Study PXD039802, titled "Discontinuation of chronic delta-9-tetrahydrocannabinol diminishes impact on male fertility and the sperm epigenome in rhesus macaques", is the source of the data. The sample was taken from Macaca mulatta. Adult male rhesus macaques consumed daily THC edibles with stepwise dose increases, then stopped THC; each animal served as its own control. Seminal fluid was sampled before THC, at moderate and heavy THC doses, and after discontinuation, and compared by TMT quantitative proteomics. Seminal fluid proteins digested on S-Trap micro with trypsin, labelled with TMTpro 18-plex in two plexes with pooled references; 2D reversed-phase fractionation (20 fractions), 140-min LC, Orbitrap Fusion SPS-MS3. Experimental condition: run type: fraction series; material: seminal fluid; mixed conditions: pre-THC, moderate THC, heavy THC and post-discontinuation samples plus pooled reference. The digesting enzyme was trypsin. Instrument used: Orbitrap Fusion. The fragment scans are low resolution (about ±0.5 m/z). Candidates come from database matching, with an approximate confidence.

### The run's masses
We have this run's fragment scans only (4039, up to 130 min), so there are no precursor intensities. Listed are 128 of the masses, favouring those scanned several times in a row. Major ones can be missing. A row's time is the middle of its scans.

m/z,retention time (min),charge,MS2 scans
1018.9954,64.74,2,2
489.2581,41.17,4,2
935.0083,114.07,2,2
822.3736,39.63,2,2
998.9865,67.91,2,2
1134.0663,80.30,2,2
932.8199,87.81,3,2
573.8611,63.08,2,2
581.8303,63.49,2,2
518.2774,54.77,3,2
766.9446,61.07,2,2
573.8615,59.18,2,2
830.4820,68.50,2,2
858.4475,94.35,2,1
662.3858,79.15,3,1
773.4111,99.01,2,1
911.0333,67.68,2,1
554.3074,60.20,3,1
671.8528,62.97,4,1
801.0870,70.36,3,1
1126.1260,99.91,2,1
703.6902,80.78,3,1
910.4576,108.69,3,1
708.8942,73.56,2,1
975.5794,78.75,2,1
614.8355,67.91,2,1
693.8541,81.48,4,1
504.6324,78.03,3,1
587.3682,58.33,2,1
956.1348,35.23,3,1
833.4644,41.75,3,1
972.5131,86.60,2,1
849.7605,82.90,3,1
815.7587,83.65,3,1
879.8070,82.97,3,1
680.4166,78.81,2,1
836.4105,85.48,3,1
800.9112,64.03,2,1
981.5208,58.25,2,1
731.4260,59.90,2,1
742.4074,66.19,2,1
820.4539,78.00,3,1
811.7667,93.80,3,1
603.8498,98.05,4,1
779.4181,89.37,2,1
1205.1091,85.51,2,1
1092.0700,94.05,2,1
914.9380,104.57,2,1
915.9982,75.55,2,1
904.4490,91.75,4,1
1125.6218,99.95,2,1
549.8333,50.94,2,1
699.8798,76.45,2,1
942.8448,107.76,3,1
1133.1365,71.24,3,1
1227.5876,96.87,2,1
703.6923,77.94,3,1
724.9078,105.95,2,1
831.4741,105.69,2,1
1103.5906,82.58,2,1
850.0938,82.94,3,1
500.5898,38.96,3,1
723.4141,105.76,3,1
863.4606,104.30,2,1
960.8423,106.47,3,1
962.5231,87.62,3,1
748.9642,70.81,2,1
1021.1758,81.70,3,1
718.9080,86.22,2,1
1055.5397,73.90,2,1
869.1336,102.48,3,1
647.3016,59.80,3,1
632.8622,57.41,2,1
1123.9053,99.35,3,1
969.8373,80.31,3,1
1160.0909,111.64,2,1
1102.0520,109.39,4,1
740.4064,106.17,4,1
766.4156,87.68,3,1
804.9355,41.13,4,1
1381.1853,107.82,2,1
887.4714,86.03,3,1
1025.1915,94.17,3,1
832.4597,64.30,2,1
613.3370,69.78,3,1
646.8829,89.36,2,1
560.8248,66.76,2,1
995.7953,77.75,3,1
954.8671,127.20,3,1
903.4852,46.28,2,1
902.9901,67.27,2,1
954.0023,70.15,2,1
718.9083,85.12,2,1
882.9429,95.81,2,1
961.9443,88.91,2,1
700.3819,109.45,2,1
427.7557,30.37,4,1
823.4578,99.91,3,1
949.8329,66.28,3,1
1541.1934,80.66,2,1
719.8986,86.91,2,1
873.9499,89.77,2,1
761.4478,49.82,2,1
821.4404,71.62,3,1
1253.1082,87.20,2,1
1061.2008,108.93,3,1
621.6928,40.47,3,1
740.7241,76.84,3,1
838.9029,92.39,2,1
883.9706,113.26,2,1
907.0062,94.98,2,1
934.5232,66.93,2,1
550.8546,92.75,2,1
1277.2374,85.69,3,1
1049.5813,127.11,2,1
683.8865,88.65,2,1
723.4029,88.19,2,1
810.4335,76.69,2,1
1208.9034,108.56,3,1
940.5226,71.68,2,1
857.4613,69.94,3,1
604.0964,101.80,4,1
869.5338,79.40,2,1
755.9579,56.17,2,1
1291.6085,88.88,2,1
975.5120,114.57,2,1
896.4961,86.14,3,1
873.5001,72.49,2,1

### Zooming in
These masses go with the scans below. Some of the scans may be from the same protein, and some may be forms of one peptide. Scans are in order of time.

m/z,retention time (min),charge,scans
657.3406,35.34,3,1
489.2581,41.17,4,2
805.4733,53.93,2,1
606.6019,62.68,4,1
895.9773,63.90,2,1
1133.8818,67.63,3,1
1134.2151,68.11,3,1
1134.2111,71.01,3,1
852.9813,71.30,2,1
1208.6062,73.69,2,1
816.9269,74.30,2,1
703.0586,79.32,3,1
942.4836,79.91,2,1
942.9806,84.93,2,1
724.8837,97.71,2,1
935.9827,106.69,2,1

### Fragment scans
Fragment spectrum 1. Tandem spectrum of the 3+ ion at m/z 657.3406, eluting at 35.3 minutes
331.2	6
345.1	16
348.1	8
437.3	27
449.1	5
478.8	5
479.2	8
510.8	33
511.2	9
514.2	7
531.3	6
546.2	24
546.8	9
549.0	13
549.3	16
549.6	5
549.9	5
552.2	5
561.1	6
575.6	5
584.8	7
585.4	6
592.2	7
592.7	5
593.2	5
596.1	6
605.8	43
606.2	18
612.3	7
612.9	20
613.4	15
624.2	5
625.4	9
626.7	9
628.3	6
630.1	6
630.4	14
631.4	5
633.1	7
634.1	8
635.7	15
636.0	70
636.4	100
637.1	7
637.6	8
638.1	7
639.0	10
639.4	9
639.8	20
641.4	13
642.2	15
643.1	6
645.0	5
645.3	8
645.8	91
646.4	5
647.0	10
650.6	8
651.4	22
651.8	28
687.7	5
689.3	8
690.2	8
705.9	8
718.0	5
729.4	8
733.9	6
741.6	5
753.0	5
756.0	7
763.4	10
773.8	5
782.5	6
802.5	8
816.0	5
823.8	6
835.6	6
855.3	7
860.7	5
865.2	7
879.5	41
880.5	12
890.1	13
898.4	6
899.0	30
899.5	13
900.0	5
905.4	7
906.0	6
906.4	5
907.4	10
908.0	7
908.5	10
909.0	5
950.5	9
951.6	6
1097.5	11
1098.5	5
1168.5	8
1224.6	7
Peak labels: 531.3 y5+, 782.5 y7+ +NH, 879.5 y8+ +P, 950.5 y9+ +A, 1097.5 y10+ +M[Oxidation], 549.3 y10++, 1168.5 y11+ +A, 584.8 y11++, 641.4 y12++ +L, 552.2 b2+ +[TMTpro]-SC[Carbamidomethyl], 689.3 b3+ +H, 345.1 b3++, 802.5 b4+ +L, 437.3 b5++ +A, 510.8 b6++ +M[Oxidation], 546.2 b7++ +A, 880.5 y8+ iso1, 951.6 y9+ iso1, 1098.5 y10+ iso1
Call: [TMTpro]-SC[Carbamidomethyl]HLAM[Oxidation]APNHAVVSR
Match probability: 0.99
Close rivals: nothing close

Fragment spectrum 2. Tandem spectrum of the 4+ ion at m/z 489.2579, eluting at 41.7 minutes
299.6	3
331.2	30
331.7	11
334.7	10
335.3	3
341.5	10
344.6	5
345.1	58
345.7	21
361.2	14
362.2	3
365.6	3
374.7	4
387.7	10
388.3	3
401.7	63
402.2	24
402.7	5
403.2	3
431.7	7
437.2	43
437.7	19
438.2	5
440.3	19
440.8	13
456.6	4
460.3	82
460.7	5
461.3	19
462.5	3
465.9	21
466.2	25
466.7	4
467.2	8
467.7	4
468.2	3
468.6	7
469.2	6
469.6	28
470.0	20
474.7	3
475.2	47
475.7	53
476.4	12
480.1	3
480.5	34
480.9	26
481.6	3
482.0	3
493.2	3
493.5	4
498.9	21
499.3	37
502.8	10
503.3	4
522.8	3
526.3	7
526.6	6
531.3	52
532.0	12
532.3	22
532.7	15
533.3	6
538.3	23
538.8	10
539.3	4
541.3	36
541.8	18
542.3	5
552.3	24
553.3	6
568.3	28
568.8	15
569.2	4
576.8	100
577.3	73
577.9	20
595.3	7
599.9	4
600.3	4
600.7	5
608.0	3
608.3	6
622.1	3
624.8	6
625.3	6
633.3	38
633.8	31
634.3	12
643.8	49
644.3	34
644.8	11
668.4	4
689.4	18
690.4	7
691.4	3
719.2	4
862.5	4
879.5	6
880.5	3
Compared with scan 1, this peptide measures about 16.00 Da lighter. Recurring here: scan 1's b2+, b3+, b3++, b5++, y5+ and y8+. Shifted by that mass, divided by the ion's charge: that scan's b6++ to 502.8, b7++ to 538.3, y10++ to 541.3, y11++ to 576.8, y12++ to 633.3.
Peak labels: 361.2 y3+ +VSR, 460.3 y4+ +V, 531.3 y5+ +A, 668.4 y6+ +H, 334.7 y6++, 879.5 y8+ +PN, 440.3 y8++, 541.3 y10++ +MA, 576.8 y11++ +A, 633.3 y12++ +L, 552.3 b2+ +[TMTpro]-SC[Carbamidomethyl], 689.4 b3+ +H, 345.1 b3++, 401.7 b4++ +L, 437.2 b5++ +A, 502.8 b6++ +M, 538.3 b7++ +A, 643.8 b9++ +PN, 475.7 y9++ or b10+++, 362.2 y3+ iso1, 553.3 b2+ iso1, 690.4 b3+ iso1, 880.5 y8+ iso1
Call: [TMTpro]-SC[Carbamidomethyl]HLAMAPNHAVVSR
Match probability: 0.99
Close rivals: nothing close

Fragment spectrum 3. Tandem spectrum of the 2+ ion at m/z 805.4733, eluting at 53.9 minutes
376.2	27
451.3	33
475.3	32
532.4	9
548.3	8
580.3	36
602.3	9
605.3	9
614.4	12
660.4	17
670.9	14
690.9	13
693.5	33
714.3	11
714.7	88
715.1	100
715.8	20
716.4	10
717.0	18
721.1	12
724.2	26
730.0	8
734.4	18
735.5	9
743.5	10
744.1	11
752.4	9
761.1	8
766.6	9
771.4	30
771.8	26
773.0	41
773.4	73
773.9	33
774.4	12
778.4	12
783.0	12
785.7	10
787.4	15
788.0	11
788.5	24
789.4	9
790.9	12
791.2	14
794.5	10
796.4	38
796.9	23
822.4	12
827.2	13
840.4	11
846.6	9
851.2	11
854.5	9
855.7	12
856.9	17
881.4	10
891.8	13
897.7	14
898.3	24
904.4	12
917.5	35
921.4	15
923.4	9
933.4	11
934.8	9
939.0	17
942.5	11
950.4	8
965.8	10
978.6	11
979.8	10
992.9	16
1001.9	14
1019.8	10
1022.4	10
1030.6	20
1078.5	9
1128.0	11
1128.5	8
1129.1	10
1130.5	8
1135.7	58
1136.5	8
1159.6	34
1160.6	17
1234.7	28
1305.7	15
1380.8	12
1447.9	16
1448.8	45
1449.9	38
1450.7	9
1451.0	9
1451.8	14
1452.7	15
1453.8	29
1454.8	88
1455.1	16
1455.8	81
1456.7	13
Peak labels: 451.3 y1+ +K[TMTpro], 580.3 y2+ +E, 693.5 y3+ +L, 822.4 y4+ +E, 950.4 y5+ +Q, 1078.5 y6+ +Q, 1135.7 y7+ +G, 1234.7 y8+ +V, 376.2 b1+ +[TMTpro]-A, 475.3 b2+ +V, 532.4 b3+ +G, 660.4 b4+ +Q, 788.5 b5+ +Q, 917.5 b6+ +E, 1030.6 b7+ +L, 1159.6 b8+ +E, 771.4 b5-NH3+, 796.4 p-H2O++, 789.4 b5+ iso1, 1136.5 y7+ iso1, 1160.6 b8+ iso1
Call: [TMTpro]-AVGQQELEK[TMTpro]
Match probability: 0.99
Close rivals: nothing close

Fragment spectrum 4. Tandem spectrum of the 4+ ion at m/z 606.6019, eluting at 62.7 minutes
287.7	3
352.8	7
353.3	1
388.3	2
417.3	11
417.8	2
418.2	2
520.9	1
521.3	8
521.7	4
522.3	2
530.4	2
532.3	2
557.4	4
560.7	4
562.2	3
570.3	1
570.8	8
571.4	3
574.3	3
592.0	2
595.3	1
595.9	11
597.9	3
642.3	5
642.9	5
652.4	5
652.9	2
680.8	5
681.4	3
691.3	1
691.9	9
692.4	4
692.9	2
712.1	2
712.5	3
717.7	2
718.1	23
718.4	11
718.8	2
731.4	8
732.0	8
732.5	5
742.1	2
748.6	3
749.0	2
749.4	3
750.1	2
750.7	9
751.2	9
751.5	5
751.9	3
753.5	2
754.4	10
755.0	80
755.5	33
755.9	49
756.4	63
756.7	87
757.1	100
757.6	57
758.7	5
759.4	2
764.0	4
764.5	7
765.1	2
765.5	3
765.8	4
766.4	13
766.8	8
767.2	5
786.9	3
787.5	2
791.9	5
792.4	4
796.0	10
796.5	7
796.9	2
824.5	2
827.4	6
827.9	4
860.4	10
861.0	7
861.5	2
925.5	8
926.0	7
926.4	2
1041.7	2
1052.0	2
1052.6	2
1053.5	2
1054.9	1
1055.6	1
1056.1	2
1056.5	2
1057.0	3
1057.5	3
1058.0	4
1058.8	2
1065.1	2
Peak labels: 417.3 y4++, 691.9 y9++, 756.7 y10++ +E, 925.5 y14++, 574.3 b2+ +[TMTpro]-LR, 570.8 b8++, 731.4 b11++ +YGT, 796.0 b12++ +E, 860.4 b13++ +E, 718.4 b14+++ +K[TMTpro], 750.7 b15+++ +P
Call: [TMTpro]-LRPVAAEVYGTEEK[TMTpro]PR
Match probability: 0.99
Close rivals: nothing close

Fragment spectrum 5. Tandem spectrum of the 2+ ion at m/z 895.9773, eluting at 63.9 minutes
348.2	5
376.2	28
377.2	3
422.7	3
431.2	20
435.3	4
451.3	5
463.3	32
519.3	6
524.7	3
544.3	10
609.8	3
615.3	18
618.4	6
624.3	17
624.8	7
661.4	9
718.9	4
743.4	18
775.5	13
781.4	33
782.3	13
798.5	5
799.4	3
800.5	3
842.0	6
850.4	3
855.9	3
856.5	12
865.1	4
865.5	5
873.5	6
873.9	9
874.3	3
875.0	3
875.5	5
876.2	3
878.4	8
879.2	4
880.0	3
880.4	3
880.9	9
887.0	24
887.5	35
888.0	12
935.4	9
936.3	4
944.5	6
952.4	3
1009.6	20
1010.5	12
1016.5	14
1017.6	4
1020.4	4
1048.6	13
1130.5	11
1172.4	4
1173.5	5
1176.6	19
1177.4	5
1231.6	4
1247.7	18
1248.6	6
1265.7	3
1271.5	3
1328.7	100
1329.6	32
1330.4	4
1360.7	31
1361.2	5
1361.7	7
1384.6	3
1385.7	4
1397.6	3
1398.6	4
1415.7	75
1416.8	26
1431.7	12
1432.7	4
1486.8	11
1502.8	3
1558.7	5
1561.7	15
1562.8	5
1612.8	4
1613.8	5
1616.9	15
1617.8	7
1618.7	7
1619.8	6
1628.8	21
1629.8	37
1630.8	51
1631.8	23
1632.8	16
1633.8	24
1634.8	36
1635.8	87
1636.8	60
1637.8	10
Peak labels: 431.2 y4+, 544.3 y5+ +I, 615.3 y6+ +A, 743.4 y7+ +Q, 856.5 y8+ +I, 1016.5 y9+ +C[Carbamidomethyl], 1130.5 y10+ +N, 1231.6 y11+ +T, 1328.7 y12+ +P, 1415.7 y13+ +S, 376.2 b1+ +[TMTpro]-A, 463.3 b2+ +S, 661.4 b4+ +PT, 775.5 b5+ +N, 935.4 b6+ +C[Carbamidomethyl], 1048.6 b7+ +I, 1176.6 b8+ +Q, 1247.7 b9+ +A, 1360.7 b10+ +I, 1431.7 b11+ +A, 1502.8 b12+ +A, 1616.9 b13+ +N, 1397.6 y13-H2O+, 1398.6 y13-NH3+, 348.2 a1+, 435.3 a2+, 887.0 p-H2O++, 377.2 b1+ iso1, 936.3 b6+ iso1, 1017.6 y9+ iso1, 1177.4 b8+ iso1, 1248.6 b9+ iso1, 1329.6 y12+ iso1, 1416.8 y13+ iso1, 1432.7 b11+ iso1, 1617.8 b13+ iso1
Call: [TMTpro]-ASPTNC[Carbamidomethyl]IQAIAANR
Match probability: 0.99
Close rivals: nothing close

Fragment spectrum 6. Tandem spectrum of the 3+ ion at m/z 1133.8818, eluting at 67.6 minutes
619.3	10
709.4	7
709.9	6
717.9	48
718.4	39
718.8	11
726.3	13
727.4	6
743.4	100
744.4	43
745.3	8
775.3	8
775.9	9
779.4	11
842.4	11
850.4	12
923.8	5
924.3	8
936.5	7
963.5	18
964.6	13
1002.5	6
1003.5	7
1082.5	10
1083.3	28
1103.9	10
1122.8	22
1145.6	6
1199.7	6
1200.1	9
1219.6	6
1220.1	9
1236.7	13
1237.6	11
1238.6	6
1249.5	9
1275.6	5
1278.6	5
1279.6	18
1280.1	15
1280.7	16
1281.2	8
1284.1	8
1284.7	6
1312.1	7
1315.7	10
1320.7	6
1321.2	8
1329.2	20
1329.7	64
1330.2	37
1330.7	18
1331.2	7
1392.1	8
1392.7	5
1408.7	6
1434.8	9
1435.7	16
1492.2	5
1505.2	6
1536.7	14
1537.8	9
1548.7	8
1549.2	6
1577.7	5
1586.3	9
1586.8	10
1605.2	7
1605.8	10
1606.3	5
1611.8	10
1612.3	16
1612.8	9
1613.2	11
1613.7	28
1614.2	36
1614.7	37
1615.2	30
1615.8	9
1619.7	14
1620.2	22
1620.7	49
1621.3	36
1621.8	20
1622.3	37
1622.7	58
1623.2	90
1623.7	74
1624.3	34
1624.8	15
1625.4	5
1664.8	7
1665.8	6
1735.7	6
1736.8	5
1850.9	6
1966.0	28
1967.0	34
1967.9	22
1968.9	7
Peak labels: 743.4 y6+, 842.4 y7+ +V, 1002.5 y8+ +C[Carbamidomethyl], 1434.8 y9+ +K[TMTpro], 717.9 y9++, 775.3 y10++ +D, 1735.7 y12+ +GE, 1082.5 y16++, 619.3 b3+ +[TMTpro]-SNL, 779.4 b4+ +C[Carbamidomethyl], 850.4 b5+ +A, 963.5 b6+ +L, 1236.7 b8+ +C[Carbamidomethyl]I, 1536.7 b11+ +GNE, 1664.8 b12+ +Q, 1850.9 b14+ +GE, 1966.0 b15+ +D, 1199.7 b16++ +K[TMTpro], 1279.6 b17++ +C[Carbamidomethyl], 1329.2 b18++ +V, 1548.7 b22++, 1613.7 b23++ +E, 726.3 y6-NH3+, 727.4 y6-NH3+ iso1, 744.4 y6+ iso1, 964.6 b6+ iso1, 1237.6 b8+ iso1, 1537.8 b11+ iso1, 1665.8 b12+ iso1, 1736.8 y12+ iso1, 1967.0 b15+ iso1
Call: [TMTpro]-SNLC[Carbamidomethyl]ALC[Carbamidomethyl]IGNEQGEDK[TMTpro]C[Carbamidomethyl]VPNNNER
Match probability: 0.99
Close rivals: nothing close

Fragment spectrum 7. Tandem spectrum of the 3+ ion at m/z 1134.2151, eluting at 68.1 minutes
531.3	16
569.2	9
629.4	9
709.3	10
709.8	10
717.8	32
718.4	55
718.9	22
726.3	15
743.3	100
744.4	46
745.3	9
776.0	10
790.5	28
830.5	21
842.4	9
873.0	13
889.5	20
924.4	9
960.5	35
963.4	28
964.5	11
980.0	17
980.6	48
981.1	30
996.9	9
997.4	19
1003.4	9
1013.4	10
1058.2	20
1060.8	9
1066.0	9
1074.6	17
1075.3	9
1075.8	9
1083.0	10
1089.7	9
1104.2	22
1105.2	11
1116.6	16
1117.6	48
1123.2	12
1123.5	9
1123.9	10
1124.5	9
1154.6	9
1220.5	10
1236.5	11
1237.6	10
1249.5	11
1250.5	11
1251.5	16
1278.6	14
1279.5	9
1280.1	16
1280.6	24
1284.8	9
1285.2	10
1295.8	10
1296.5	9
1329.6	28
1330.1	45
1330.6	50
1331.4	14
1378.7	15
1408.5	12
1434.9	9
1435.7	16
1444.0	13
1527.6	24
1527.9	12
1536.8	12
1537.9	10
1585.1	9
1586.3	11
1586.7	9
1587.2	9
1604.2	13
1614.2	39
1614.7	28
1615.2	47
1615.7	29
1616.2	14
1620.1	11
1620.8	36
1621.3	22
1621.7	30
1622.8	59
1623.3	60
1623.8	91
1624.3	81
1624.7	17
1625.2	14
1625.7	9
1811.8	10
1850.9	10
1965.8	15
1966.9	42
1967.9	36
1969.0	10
Peak labels: 1003.4 y8+, 1435.7 y9+ +K[TMTpro], 718.4 y9++, 776.0 y10++ +D, 997.4 y14++, 1083.0 y16++ +GN, 963.4 b6+, 1123.5 b7+ +C[Carbamidomethyl], 1236.5 b8+ +I, 1536.8 b11+ +GNE, 1850.9 b14+ +QGE, 1965.8 b15+ +D, 1280.1 b17++ +K[TMTpro]C[Carbamidomethyl], 1434.9 b20++ +VPN, 1614.2 b23++ +N[Deamidated]NE, 726.3 y6-H2O+, 964.5 b6+ iso1, 1237.6 b8+ iso1, 1537.9 b11+ iso1
Call: [TMTpro]-SNLC[Carbamidomethyl]ALC[Carbamidomethyl]IGNEQGEDK[TMTpro]C[Carbamidomethyl]VPNN[Deamidated]NER
Match probability: 0.25
Close rivals: [TMTpro]-SNLC[Carbamidomethyl]ALC[Carbamidomethyl]IGN[Deamidated]EQGEDK[TMTpro]C[Carbamidomethyl]VPNNNER (prob. 0.20); [TMTpro]-SNLC[Carbamidomethyl]ALC[Carbamidomethyl]IGNEQGEDK[TMTpro]C[Carbamidomethyl]VPN[Deamidated]NNER (prob. 0.15); [TMTpro]-SNLC[Carbamidomethyl]ALC[Carbamidomethyl]IGNEQGEDK[TMTpro]C[Carbamidomethyl]VPNNN[Deamidated]ER (prob. 0.05)

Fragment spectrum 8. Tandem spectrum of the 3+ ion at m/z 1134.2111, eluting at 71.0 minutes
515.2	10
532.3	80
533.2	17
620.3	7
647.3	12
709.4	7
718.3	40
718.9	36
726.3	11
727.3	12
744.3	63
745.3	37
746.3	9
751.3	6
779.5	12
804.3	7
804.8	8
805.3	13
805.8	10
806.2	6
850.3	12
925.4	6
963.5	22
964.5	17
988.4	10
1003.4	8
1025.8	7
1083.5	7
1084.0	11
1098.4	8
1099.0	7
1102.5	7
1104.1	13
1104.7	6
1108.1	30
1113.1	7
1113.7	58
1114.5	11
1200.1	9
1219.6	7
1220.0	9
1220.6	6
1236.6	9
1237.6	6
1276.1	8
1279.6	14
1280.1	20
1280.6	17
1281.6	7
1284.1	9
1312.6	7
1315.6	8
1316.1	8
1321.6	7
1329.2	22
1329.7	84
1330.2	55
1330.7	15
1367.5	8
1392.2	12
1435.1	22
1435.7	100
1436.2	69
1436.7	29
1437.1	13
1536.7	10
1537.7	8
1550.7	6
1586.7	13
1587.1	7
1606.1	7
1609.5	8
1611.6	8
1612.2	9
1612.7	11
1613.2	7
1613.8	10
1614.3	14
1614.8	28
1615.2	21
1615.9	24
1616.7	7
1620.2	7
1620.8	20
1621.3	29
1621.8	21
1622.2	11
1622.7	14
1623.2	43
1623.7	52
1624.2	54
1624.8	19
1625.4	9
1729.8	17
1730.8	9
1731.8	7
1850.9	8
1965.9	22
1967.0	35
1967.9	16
Compared with scan 6, the neutral mass is about 0.99 Da heavier. Recurring here: that scan's b8+, b11+, b14+, b15+, b16++, b17++, b18++ and y9++.
Peak labels: 532.3 y4+, 647.3 y5+ +N[Deamidated], 744.3 y6+ +P, 1003.4 y8+ +C[Carbamidomethyl]V, 1435.7 y9+ +K[TMTpro], 718.3 y9++, 1550.7 y10+ +D, 1083.5 y16++, 1220.0 y18++ +C[Carbamidomethyl]I, 1276.1 y19++ +L, 779.5 b4+, 850.3 b5+ +A, 963.5 b6+ +L, 1236.6 b8+ +C[Carbamidomethyl]I, 1536.7 b11+ +GNE, 1850.9 b14+ +QGE, 1965.9 b15+ +D, 1200.1 b16++ +K[TMTpro], 1279.6 b17++ +C[Carbamidomethyl], 1329.2 b18++ +V, 1435.1 b20++ +PN[Deamidated], 515.2 y4-NH3+, 726.3 y6-H2O+, 727.3 y6-NH3+, 533.2 y4+ iso1, 745.3 y6+ iso1, 964.5 b6+ iso1, 1237.6 b8+ iso1, 1537.7 b11+ iso1
Call: [TMTpro]-SNLC[Carbamidomethyl]ALC[Carbamidomethyl]IGNEQGEDK[TMTpro]C[Carbamidomethyl]VPN[Deamidated]NNER
Match probability: 0.80
Close rivals: nothing close

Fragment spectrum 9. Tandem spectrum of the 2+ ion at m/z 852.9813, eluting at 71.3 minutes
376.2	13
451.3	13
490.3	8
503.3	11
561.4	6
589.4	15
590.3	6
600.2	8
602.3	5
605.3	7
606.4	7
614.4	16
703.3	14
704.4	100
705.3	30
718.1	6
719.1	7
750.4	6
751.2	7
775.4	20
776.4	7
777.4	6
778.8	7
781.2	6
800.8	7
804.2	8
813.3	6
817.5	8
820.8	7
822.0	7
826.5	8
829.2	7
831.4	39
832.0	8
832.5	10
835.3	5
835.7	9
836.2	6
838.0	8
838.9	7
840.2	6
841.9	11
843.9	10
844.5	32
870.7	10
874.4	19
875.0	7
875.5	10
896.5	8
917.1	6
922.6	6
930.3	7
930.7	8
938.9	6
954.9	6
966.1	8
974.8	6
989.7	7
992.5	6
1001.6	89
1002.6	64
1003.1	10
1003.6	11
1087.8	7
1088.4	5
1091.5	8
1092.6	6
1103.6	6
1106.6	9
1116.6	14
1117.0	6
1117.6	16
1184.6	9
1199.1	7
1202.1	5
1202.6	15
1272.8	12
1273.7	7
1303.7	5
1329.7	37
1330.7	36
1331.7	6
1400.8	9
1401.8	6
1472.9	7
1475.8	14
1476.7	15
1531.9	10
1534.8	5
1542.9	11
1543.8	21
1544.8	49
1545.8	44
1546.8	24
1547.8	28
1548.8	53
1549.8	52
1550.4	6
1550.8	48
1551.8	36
Peak labels: 503.3 y5+, 602.3 y6+ +V, 703.3 y7+ +T, 831.4 y8+ +Q, 1001.6 y10+ +AV, 1116.6 y11+ +D, 1272.8 y13+ +GV, 1329.7 y14+ +G, 376.2 b1+ +[TMTpro]-A, 490.3 b3+ +GG, 589.4 b4+ +V, 704.4 b5+ +D, 775.4 b6+ +A, 874.4 b7+ +V, 1103.6 b9+ +QT, 1202.6 b10+ +V, 1303.7 b11+ +T, 1184.6 b10-H2O+, 561.4 a4+, 843.9 p-H2O++, 590.3 b4+ iso1, 705.3 b5+ iso1, 776.4 b6+ iso1, 1273.7 y13+ iso1, 1330.7 y14+ iso1
Call: [TMTpro]-AGGVDAVQTVTGGLR
Match probability: 0.99
Close rivals: nothing close

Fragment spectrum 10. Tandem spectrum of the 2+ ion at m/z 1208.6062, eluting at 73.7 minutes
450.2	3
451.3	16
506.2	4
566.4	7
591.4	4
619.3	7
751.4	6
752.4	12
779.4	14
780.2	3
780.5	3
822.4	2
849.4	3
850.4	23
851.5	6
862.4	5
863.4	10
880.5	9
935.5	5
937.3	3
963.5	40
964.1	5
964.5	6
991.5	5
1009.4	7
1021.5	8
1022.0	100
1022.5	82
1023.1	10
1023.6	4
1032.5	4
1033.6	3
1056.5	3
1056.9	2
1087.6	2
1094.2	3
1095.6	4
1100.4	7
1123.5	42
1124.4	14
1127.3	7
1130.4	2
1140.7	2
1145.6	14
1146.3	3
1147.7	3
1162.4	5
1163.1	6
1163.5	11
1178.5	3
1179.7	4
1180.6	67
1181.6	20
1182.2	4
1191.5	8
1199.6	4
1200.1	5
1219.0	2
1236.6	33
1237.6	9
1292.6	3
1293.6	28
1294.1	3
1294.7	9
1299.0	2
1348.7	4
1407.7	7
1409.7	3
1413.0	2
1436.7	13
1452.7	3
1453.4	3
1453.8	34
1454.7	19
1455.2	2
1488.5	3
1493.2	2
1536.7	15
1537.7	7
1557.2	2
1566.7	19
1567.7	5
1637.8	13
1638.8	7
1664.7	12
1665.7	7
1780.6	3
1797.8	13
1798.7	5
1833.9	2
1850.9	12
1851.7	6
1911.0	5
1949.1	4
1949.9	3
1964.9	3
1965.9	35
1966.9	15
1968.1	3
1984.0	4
Relative to scan 6, the neutral mass is about 983.43 Da lighter. Shared peaks include scan 6's b4+, b5+, b6+, b8+, b11+, b12+, b14+ and b15+. Shifted by that mass: that scan's y9+ to 451.3 (y1+ here), y12+ to 752.4 (y4+ here).
Peak labels: 451.3 y1+ +K[TMTpro], 566.4 y2+ +D, 752.4 y4+ +GE, 880.5 y5+ +Q, 1009.4 y6+ +E, 1180.6 y8+ +GN, 1453.8 y10+ +C[Carbamidomethyl]I, 1566.7 y11+ +L, 1637.8 y12+ +A, 1797.8 y13+ +C[Carbamidomethyl], 1911.0 y14+ +L, 506.2 b2+ +[TMTpro]-SN, 619.3 b3+ +L, 779.4 b4+ +C[Carbamidomethyl], 850.4 b5+ +A, 963.5 b6+ +L, 1236.6 b8+ +C[Carbamidomethyl]I, 1407.7 b10+ +GN, 1536.7 b11+ +E, 1664.7 b12+ +Q, 1850.9 b14+ +GE, 1965.9 b15+ +D, 862.4 y5-H2O+, 863.4 y5-NH3+, 991.5 y6-H2O+, 1163.5 y8-NH3+, 1436.7 y10-NH3+, 1833.9 b14-NH3+, 591.4 a3+, 751.4 a4+, 822.4 a5+, 935.5 a6+, 1095.6 a7+, 1123.5 y7+ or b7+, 1293.6 y9+ or b9+, 1199.6 p-H2O++, 851.5 b5+ iso1, 1181.6 y8+ iso1, 1237.6 b8+ iso1, 1454.7 y10+ iso1, 1537.7 b11+ iso1, 1567.7 y11+ iso1, 1638.8 y12+ iso1, 1665.7 b12+ iso1, 1798.7 y13+ iso1, 1851.7 b14+ iso1, 1966.9 b15+ iso1
Call: [TMTpro]-SNLC[Carbamidomethyl]ALC[Carbamidomethyl]IGNEQGEDK[TMTpro]
Match probability: 0.99
Close rivals: nothing close

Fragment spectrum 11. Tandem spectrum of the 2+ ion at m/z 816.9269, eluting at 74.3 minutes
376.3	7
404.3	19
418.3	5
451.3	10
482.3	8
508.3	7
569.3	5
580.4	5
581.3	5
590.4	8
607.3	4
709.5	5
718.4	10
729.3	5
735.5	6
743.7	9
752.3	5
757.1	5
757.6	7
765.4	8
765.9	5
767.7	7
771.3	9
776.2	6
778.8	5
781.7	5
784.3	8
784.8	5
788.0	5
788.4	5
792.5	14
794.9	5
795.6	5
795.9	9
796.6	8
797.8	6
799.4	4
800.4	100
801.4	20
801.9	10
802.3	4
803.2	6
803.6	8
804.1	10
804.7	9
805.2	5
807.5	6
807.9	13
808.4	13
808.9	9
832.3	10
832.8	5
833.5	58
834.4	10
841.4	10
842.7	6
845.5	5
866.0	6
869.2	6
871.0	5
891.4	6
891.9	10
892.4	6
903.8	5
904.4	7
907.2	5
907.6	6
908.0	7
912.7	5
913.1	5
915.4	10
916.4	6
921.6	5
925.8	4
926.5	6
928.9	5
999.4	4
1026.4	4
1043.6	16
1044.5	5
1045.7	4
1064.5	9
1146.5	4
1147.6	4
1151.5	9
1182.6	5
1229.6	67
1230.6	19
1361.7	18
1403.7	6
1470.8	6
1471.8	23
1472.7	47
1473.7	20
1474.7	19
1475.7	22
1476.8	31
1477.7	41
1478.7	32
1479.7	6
Peak labels: 482.3 y4+, 569.3 y5+ +S, 729.3 y6+ +C[Carbamidomethyl], 800.4 y7+ +A, 915.4 y8+ +D, 1043.6 y9+ +Q, 1229.6 y10+ +W, 404.3 b1+ +[TMTpro]-V, 590.4 b2+ +W, 718.4 b3+ +Q, 833.5 b4+ +D, 1064.5 b6+ +AC[Carbamidomethyl], 1151.5 b7+ +S, 1361.7 b9+ +PL, 376.3 a1+, 807.9 p-H2O++, 801.4 y7+ iso1, 834.4 b4+ iso1, 916.4 y8+ iso1, 1044.5 y9+ iso1
Call: [TMTpro]-VWQDAC[Carbamidomethyl]SPLPR
Match probability: 0.99
Close rivals: nothing close

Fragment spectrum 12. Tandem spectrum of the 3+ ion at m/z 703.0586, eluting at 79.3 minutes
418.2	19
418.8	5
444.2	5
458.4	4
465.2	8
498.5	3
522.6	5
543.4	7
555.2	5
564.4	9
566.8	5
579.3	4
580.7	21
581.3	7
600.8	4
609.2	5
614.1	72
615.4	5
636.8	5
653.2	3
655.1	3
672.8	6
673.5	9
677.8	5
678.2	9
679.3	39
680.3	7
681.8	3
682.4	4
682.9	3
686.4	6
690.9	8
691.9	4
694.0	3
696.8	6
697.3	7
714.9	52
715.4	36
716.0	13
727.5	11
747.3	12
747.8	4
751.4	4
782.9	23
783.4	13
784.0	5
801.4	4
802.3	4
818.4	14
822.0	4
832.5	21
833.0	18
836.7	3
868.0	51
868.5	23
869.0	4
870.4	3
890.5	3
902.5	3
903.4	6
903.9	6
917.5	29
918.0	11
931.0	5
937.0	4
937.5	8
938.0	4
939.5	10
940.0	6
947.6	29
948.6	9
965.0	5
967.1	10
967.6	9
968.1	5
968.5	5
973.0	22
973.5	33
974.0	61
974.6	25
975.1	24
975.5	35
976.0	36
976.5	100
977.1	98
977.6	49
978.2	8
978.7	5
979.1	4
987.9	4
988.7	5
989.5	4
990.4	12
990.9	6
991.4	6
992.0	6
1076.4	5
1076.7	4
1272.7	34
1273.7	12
Peak labels: 444.2 y4+, 543.4 y5+ +V, 614.1 y6+ +A, 727.5 y7+ +L, 890.5 y8+ +Y, 947.6 y9+ +G, 1076.7 y10+ +E, 1272.7 y12+ +PV, 714.9 y13++ +R, 822.0 y15++ +VD, 465.2 b1+ +[TMTpro]-C[Carbamidomethyl], 564.4 b2+ +V, 679.3 b3+ +D, 418.2 b4++ +R, 580.7 b7++ +PVE, 690.9 b9++ +GY, 747.3 b10++ +L, 782.9 b11++ +A, 832.5 b12++ +V, 868.0 b13++ +A, 917.5 b14++ +V, 967.1 b15++ +V, 818.4 b4-NH3+, 680.3 b3+ iso1, 948.6 y9+ iso1, 1273.7 y12+ iso1
Call: [TMTpro]-C[Carbamidomethyl]VDRPVEGYLAVAVVR
Match probability: 0.99
Close rivals: nothing close

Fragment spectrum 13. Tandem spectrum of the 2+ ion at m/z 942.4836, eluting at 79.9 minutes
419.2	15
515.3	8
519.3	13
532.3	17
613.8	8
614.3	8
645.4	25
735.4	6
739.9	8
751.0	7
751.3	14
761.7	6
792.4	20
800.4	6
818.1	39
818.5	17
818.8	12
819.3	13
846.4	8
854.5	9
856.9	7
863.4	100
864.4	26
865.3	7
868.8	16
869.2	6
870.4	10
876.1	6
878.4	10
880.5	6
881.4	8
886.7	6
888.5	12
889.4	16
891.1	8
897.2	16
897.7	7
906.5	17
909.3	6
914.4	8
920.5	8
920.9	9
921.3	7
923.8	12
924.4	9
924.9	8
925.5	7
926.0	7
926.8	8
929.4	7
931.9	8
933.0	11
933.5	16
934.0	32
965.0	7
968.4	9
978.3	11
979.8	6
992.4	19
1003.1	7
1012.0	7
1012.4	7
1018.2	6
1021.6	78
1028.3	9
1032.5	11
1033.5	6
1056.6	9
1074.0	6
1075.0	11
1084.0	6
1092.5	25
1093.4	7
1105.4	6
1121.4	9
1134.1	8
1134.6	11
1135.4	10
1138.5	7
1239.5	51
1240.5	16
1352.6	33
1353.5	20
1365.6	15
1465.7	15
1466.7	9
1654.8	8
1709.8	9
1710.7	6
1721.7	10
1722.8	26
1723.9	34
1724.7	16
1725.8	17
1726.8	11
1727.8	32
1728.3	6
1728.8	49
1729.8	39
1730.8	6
Peak labels: 519.3 y4+, 863.4 y7+ +NTE, 978.3 y8+ +D, 1092.5 y9+ +N, 1239.5 y10+ +F, 1352.6 y11+ +L, 1465.7 y12+ +L, 419.2 b1+ +[TMTpro]-N, 532.3 b2+ +L, 645.4 b3+ +L, 792.4 b4+ +F, 906.5 b5+ +N, 1021.6 b6+ +D, 1365.6 b9+ +NTE, 1709.8 b12+ +C[Carbamidomethyl]LA, 846.4 y7-NH3+, 515.3 b2-NH3+, 888.5 b5-H2O+, 878.4 a5+, 933.5 p-H2O++, 864.4 y7+ iso1, 1093.4 y9+ iso1, 1240.5 y10+ iso1, 1353.5 y11+ iso1, 1466.7 y12+ iso1, 1710.7 b12+ iso1
Call: [TMTpro]-NLLFNDNTEC[Carbamidomethyl]LAR
Match probability: 0.99
Close rivals: nothing close

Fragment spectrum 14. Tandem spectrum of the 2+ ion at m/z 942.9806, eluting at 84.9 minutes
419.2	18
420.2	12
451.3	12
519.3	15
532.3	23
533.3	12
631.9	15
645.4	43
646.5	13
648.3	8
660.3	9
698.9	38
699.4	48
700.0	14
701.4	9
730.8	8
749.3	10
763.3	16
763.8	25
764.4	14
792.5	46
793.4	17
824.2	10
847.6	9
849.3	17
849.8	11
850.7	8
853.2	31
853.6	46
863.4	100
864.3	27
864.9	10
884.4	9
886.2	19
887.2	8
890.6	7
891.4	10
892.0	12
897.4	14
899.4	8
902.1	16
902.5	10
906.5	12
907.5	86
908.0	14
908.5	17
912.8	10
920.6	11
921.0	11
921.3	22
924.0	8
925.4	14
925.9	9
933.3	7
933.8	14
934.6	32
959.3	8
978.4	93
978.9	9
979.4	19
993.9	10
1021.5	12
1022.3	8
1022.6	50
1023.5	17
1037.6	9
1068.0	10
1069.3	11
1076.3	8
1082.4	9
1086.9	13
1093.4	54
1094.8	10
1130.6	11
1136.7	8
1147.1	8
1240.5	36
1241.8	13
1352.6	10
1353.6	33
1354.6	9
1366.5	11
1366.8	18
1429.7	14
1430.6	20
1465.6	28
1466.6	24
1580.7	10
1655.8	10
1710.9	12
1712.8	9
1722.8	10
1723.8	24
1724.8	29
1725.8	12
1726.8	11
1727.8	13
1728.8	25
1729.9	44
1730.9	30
Relative to scan 13, the neutral mass is about 0.99 Da heavier. Recurring here: that scan's b1+, b2+, b3+, b4+, y4+, y7+ and y8+.
Peak labels: 519.3 y4+, 648.3 y5+ +E, 749.3 y6+ +T, 863.4 y7+ +N, 978.4 y8+ +D, 1093.4 y9+ +N[Deamidated], 1240.5 y10+ +F, 1353.6 y11+ +L, 1466.6 y12+ +L, 419.2 b1+ +[TMTpro]-N, 532.3 b2+ +L, 645.4 b3+ +L, 792.5 b4+ +F, 907.5 b5+ +N[Deamidated], 1022.6 b6+ +D, 1366.8 b9+ +NTE, 1710.9 b12+ +C[Carbamidomethyl]LA, 1076.3 y9-NH3+, 890.6 b5-NH3+, 933.8 p-H2O++, 646.5 b3+ iso1, 793.4 b4+ iso1, 864.3 y7+ iso1, 1023.5 b6+ iso1, 1354.6 y11+ iso1
Call: [TMTpro]-NLLFN[Deamidated]DNTEC[Carbamidomethyl]LAR
Match probability: 0.95
Close rivals: [TMTpro]-NLLFNDN[Deamidated]TEC[Carbamidomethyl]LAR (prob. 0.05)

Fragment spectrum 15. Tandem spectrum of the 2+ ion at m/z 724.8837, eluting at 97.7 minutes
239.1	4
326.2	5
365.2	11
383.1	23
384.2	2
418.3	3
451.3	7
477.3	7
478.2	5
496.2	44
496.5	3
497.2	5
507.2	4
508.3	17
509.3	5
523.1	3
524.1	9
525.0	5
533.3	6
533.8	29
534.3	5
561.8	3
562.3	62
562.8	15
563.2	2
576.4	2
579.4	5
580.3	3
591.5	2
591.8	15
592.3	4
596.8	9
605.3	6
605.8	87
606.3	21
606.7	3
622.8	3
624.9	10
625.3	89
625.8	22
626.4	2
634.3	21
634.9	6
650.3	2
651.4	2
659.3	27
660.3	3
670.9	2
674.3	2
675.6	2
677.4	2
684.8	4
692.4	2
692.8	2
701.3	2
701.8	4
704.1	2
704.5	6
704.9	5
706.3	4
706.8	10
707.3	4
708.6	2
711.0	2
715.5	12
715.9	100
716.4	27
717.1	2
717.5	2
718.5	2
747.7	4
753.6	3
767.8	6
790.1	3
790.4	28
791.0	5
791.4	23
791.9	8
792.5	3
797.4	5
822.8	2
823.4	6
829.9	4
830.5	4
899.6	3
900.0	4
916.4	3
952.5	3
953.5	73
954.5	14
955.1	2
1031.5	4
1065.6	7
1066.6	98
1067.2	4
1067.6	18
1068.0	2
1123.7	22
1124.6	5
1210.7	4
Peak labels: 239.1 y2+ +GY, 326.2 y3+ +S, 383.1 y4+ +G, 496.2 y5+ +L, 659.3 y6+ +Y, 916.4 y9+ +SGL, 1031.5 y10+ +D, 418.3 b1+ +[TMTpro]-I, 533.3 b2+ +D, 677.4 b4+ +SG, 790.4 b5+ +L, 953.5 b6+ +Y, 1066.6 b7+ +L, 1123.7 b8+ +G, 1210.7 b9+ +S, 365.2 y4-H2O+, 592.3 a3+, 715.9 p-H2O++, 384.2 y4+ iso1, 954.5 b6+ iso1, 1124.6 b8+ iso1
Call: [TMTpro]-IDSGLYLGSGY
Match probability: 0.99
Close rivals: nothing close

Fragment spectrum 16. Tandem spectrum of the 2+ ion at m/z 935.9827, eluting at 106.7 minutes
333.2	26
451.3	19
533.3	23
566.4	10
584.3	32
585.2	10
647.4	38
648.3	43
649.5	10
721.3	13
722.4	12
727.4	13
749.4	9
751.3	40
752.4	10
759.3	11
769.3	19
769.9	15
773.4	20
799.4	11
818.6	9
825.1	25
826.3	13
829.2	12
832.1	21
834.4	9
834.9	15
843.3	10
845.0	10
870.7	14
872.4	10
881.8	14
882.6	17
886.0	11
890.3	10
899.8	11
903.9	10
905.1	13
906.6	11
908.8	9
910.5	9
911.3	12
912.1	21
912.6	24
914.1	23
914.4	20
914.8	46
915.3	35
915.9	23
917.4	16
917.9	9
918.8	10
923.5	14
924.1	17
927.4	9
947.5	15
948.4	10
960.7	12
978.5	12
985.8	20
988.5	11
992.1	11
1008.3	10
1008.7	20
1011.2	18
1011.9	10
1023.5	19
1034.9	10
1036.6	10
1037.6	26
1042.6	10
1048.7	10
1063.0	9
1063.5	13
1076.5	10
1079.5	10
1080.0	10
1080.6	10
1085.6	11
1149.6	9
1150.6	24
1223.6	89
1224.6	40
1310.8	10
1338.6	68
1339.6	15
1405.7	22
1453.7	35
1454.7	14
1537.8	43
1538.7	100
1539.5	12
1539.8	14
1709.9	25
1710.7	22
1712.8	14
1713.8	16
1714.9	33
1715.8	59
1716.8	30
Peak labels: 333.2 y3+ +GTR, 721.3 y6+ +C[Carbamidomethyl]LD, 834.4 y7+ +L, 947.5 y8+ +L, 1076.5 y9+ +E, 1223.6 y10+ +F, 1338.6 y11+ +D, 1453.7 y12+ +N[Deamidated], 727.4 y12++, 533.3 b2+ +[TMTpro]-LN[Deamidated], 648.3 b3+ +D, 1037.6 b6+ +FEL, 1150.6 b7+ +L, 1310.8 b8+ +C[Carbamidomethyl], 1538.7 b10+ +LD, 1405.7 b9-H2O+, 649.5 b3+ iso1, 948.4 y8+ iso1, 1224.6 y10+ iso1, 1339.6 y11+ iso1, 1454.7 y12+ iso1
Call: [TMTpro]-LN[Deamidated]DFELLC[Carbamidomethyl]LDGTR
Match probability: 0.99
Close rivals: nothing close

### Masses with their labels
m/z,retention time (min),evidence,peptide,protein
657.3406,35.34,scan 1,[TMTpro]-SC[Carbamidomethyl]HLAM[Oxidation]APNHAVVSR,LTF
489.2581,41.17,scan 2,[TMTpro]-SC[Carbamidomethyl]HLAMAPNHAVVSR,LTF
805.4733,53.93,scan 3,[TMTpro]-AVGQQELEK[TMTpro],LTF
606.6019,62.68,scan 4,[TMTpro]-LRPVAAEVYGTEEK[TMTpro]PR,LTF
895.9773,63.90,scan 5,[TMTpro]-ASPTNC[Carbamidomethyl]IQAIAANR,LTF
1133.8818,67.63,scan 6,[TMTpro]-SNLC[Carbamidomethyl]ALC[Carbamidomethyl]IGNEQGEDK[TMTpro]C[Carbamidomethyl]VPNNNER,LTF
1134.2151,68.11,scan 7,[TMTpro]-SNLC[Carbamidomethyl]ALC[Carbamidomethyl]IGNEQGEDK[TMTpro]C[Carbamidomethyl]VPNN[Deamidated]NER (only a guess),"LTF, if the peptide is right"
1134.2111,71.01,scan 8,[TMTpro]-SNLC[Carbamidomethyl]ALC[Carbamidomethyl]IGNEQGEDK[TMTpro]C[Carbamidomethyl]VPN[Deamidated]NNER (uncertain),"LTF, if the peptide is right"
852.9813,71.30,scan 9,[TMTpro]-AGGVDAVQTVTGGLR,EHD4
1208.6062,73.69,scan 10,[TMTpro]-SNLC[Carbamidomethyl]ALC[Carbamidomethyl]IGNEQGEDK[TMTpro],LTF
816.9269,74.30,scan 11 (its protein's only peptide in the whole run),[TMTpro]-VWQDAC[Carbamidomethyl]SPLPR,LAMA3 (rests on one peptide)
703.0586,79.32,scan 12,[TMTpro]-C[Carbamidomethyl]VDRPVEGYLAVAVVR,LTF
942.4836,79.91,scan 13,[TMTpro]-NLLFNDNTEC[Carbamidomethyl]LAR,LTF
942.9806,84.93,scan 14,[TMTpro]-NLLFN[Deamidated]DNTEC[Carbamidomethyl]LAR (site uncertain),LTF
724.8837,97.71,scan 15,[TMTpro]-IDSGLYLGSGY,LTF
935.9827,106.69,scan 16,[TMTpro]-LN[Deamidated]DFELLC[Carbamidomethyl]LDGTR,LTF

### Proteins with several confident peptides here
- Scans 1, 2, 3, 4, 5, 6, 10, 12, 13, 14, 15 and 16: 10 peptides of Lactotransferrin (LTF, F7BYZ5). These scans cover residues 59-72, 93-108, 370-380, 405-413, 483-498, 557-580, 624-636, 644-658 and 696-708 of its 747 residues. Scans 7 and 8 may belong here too.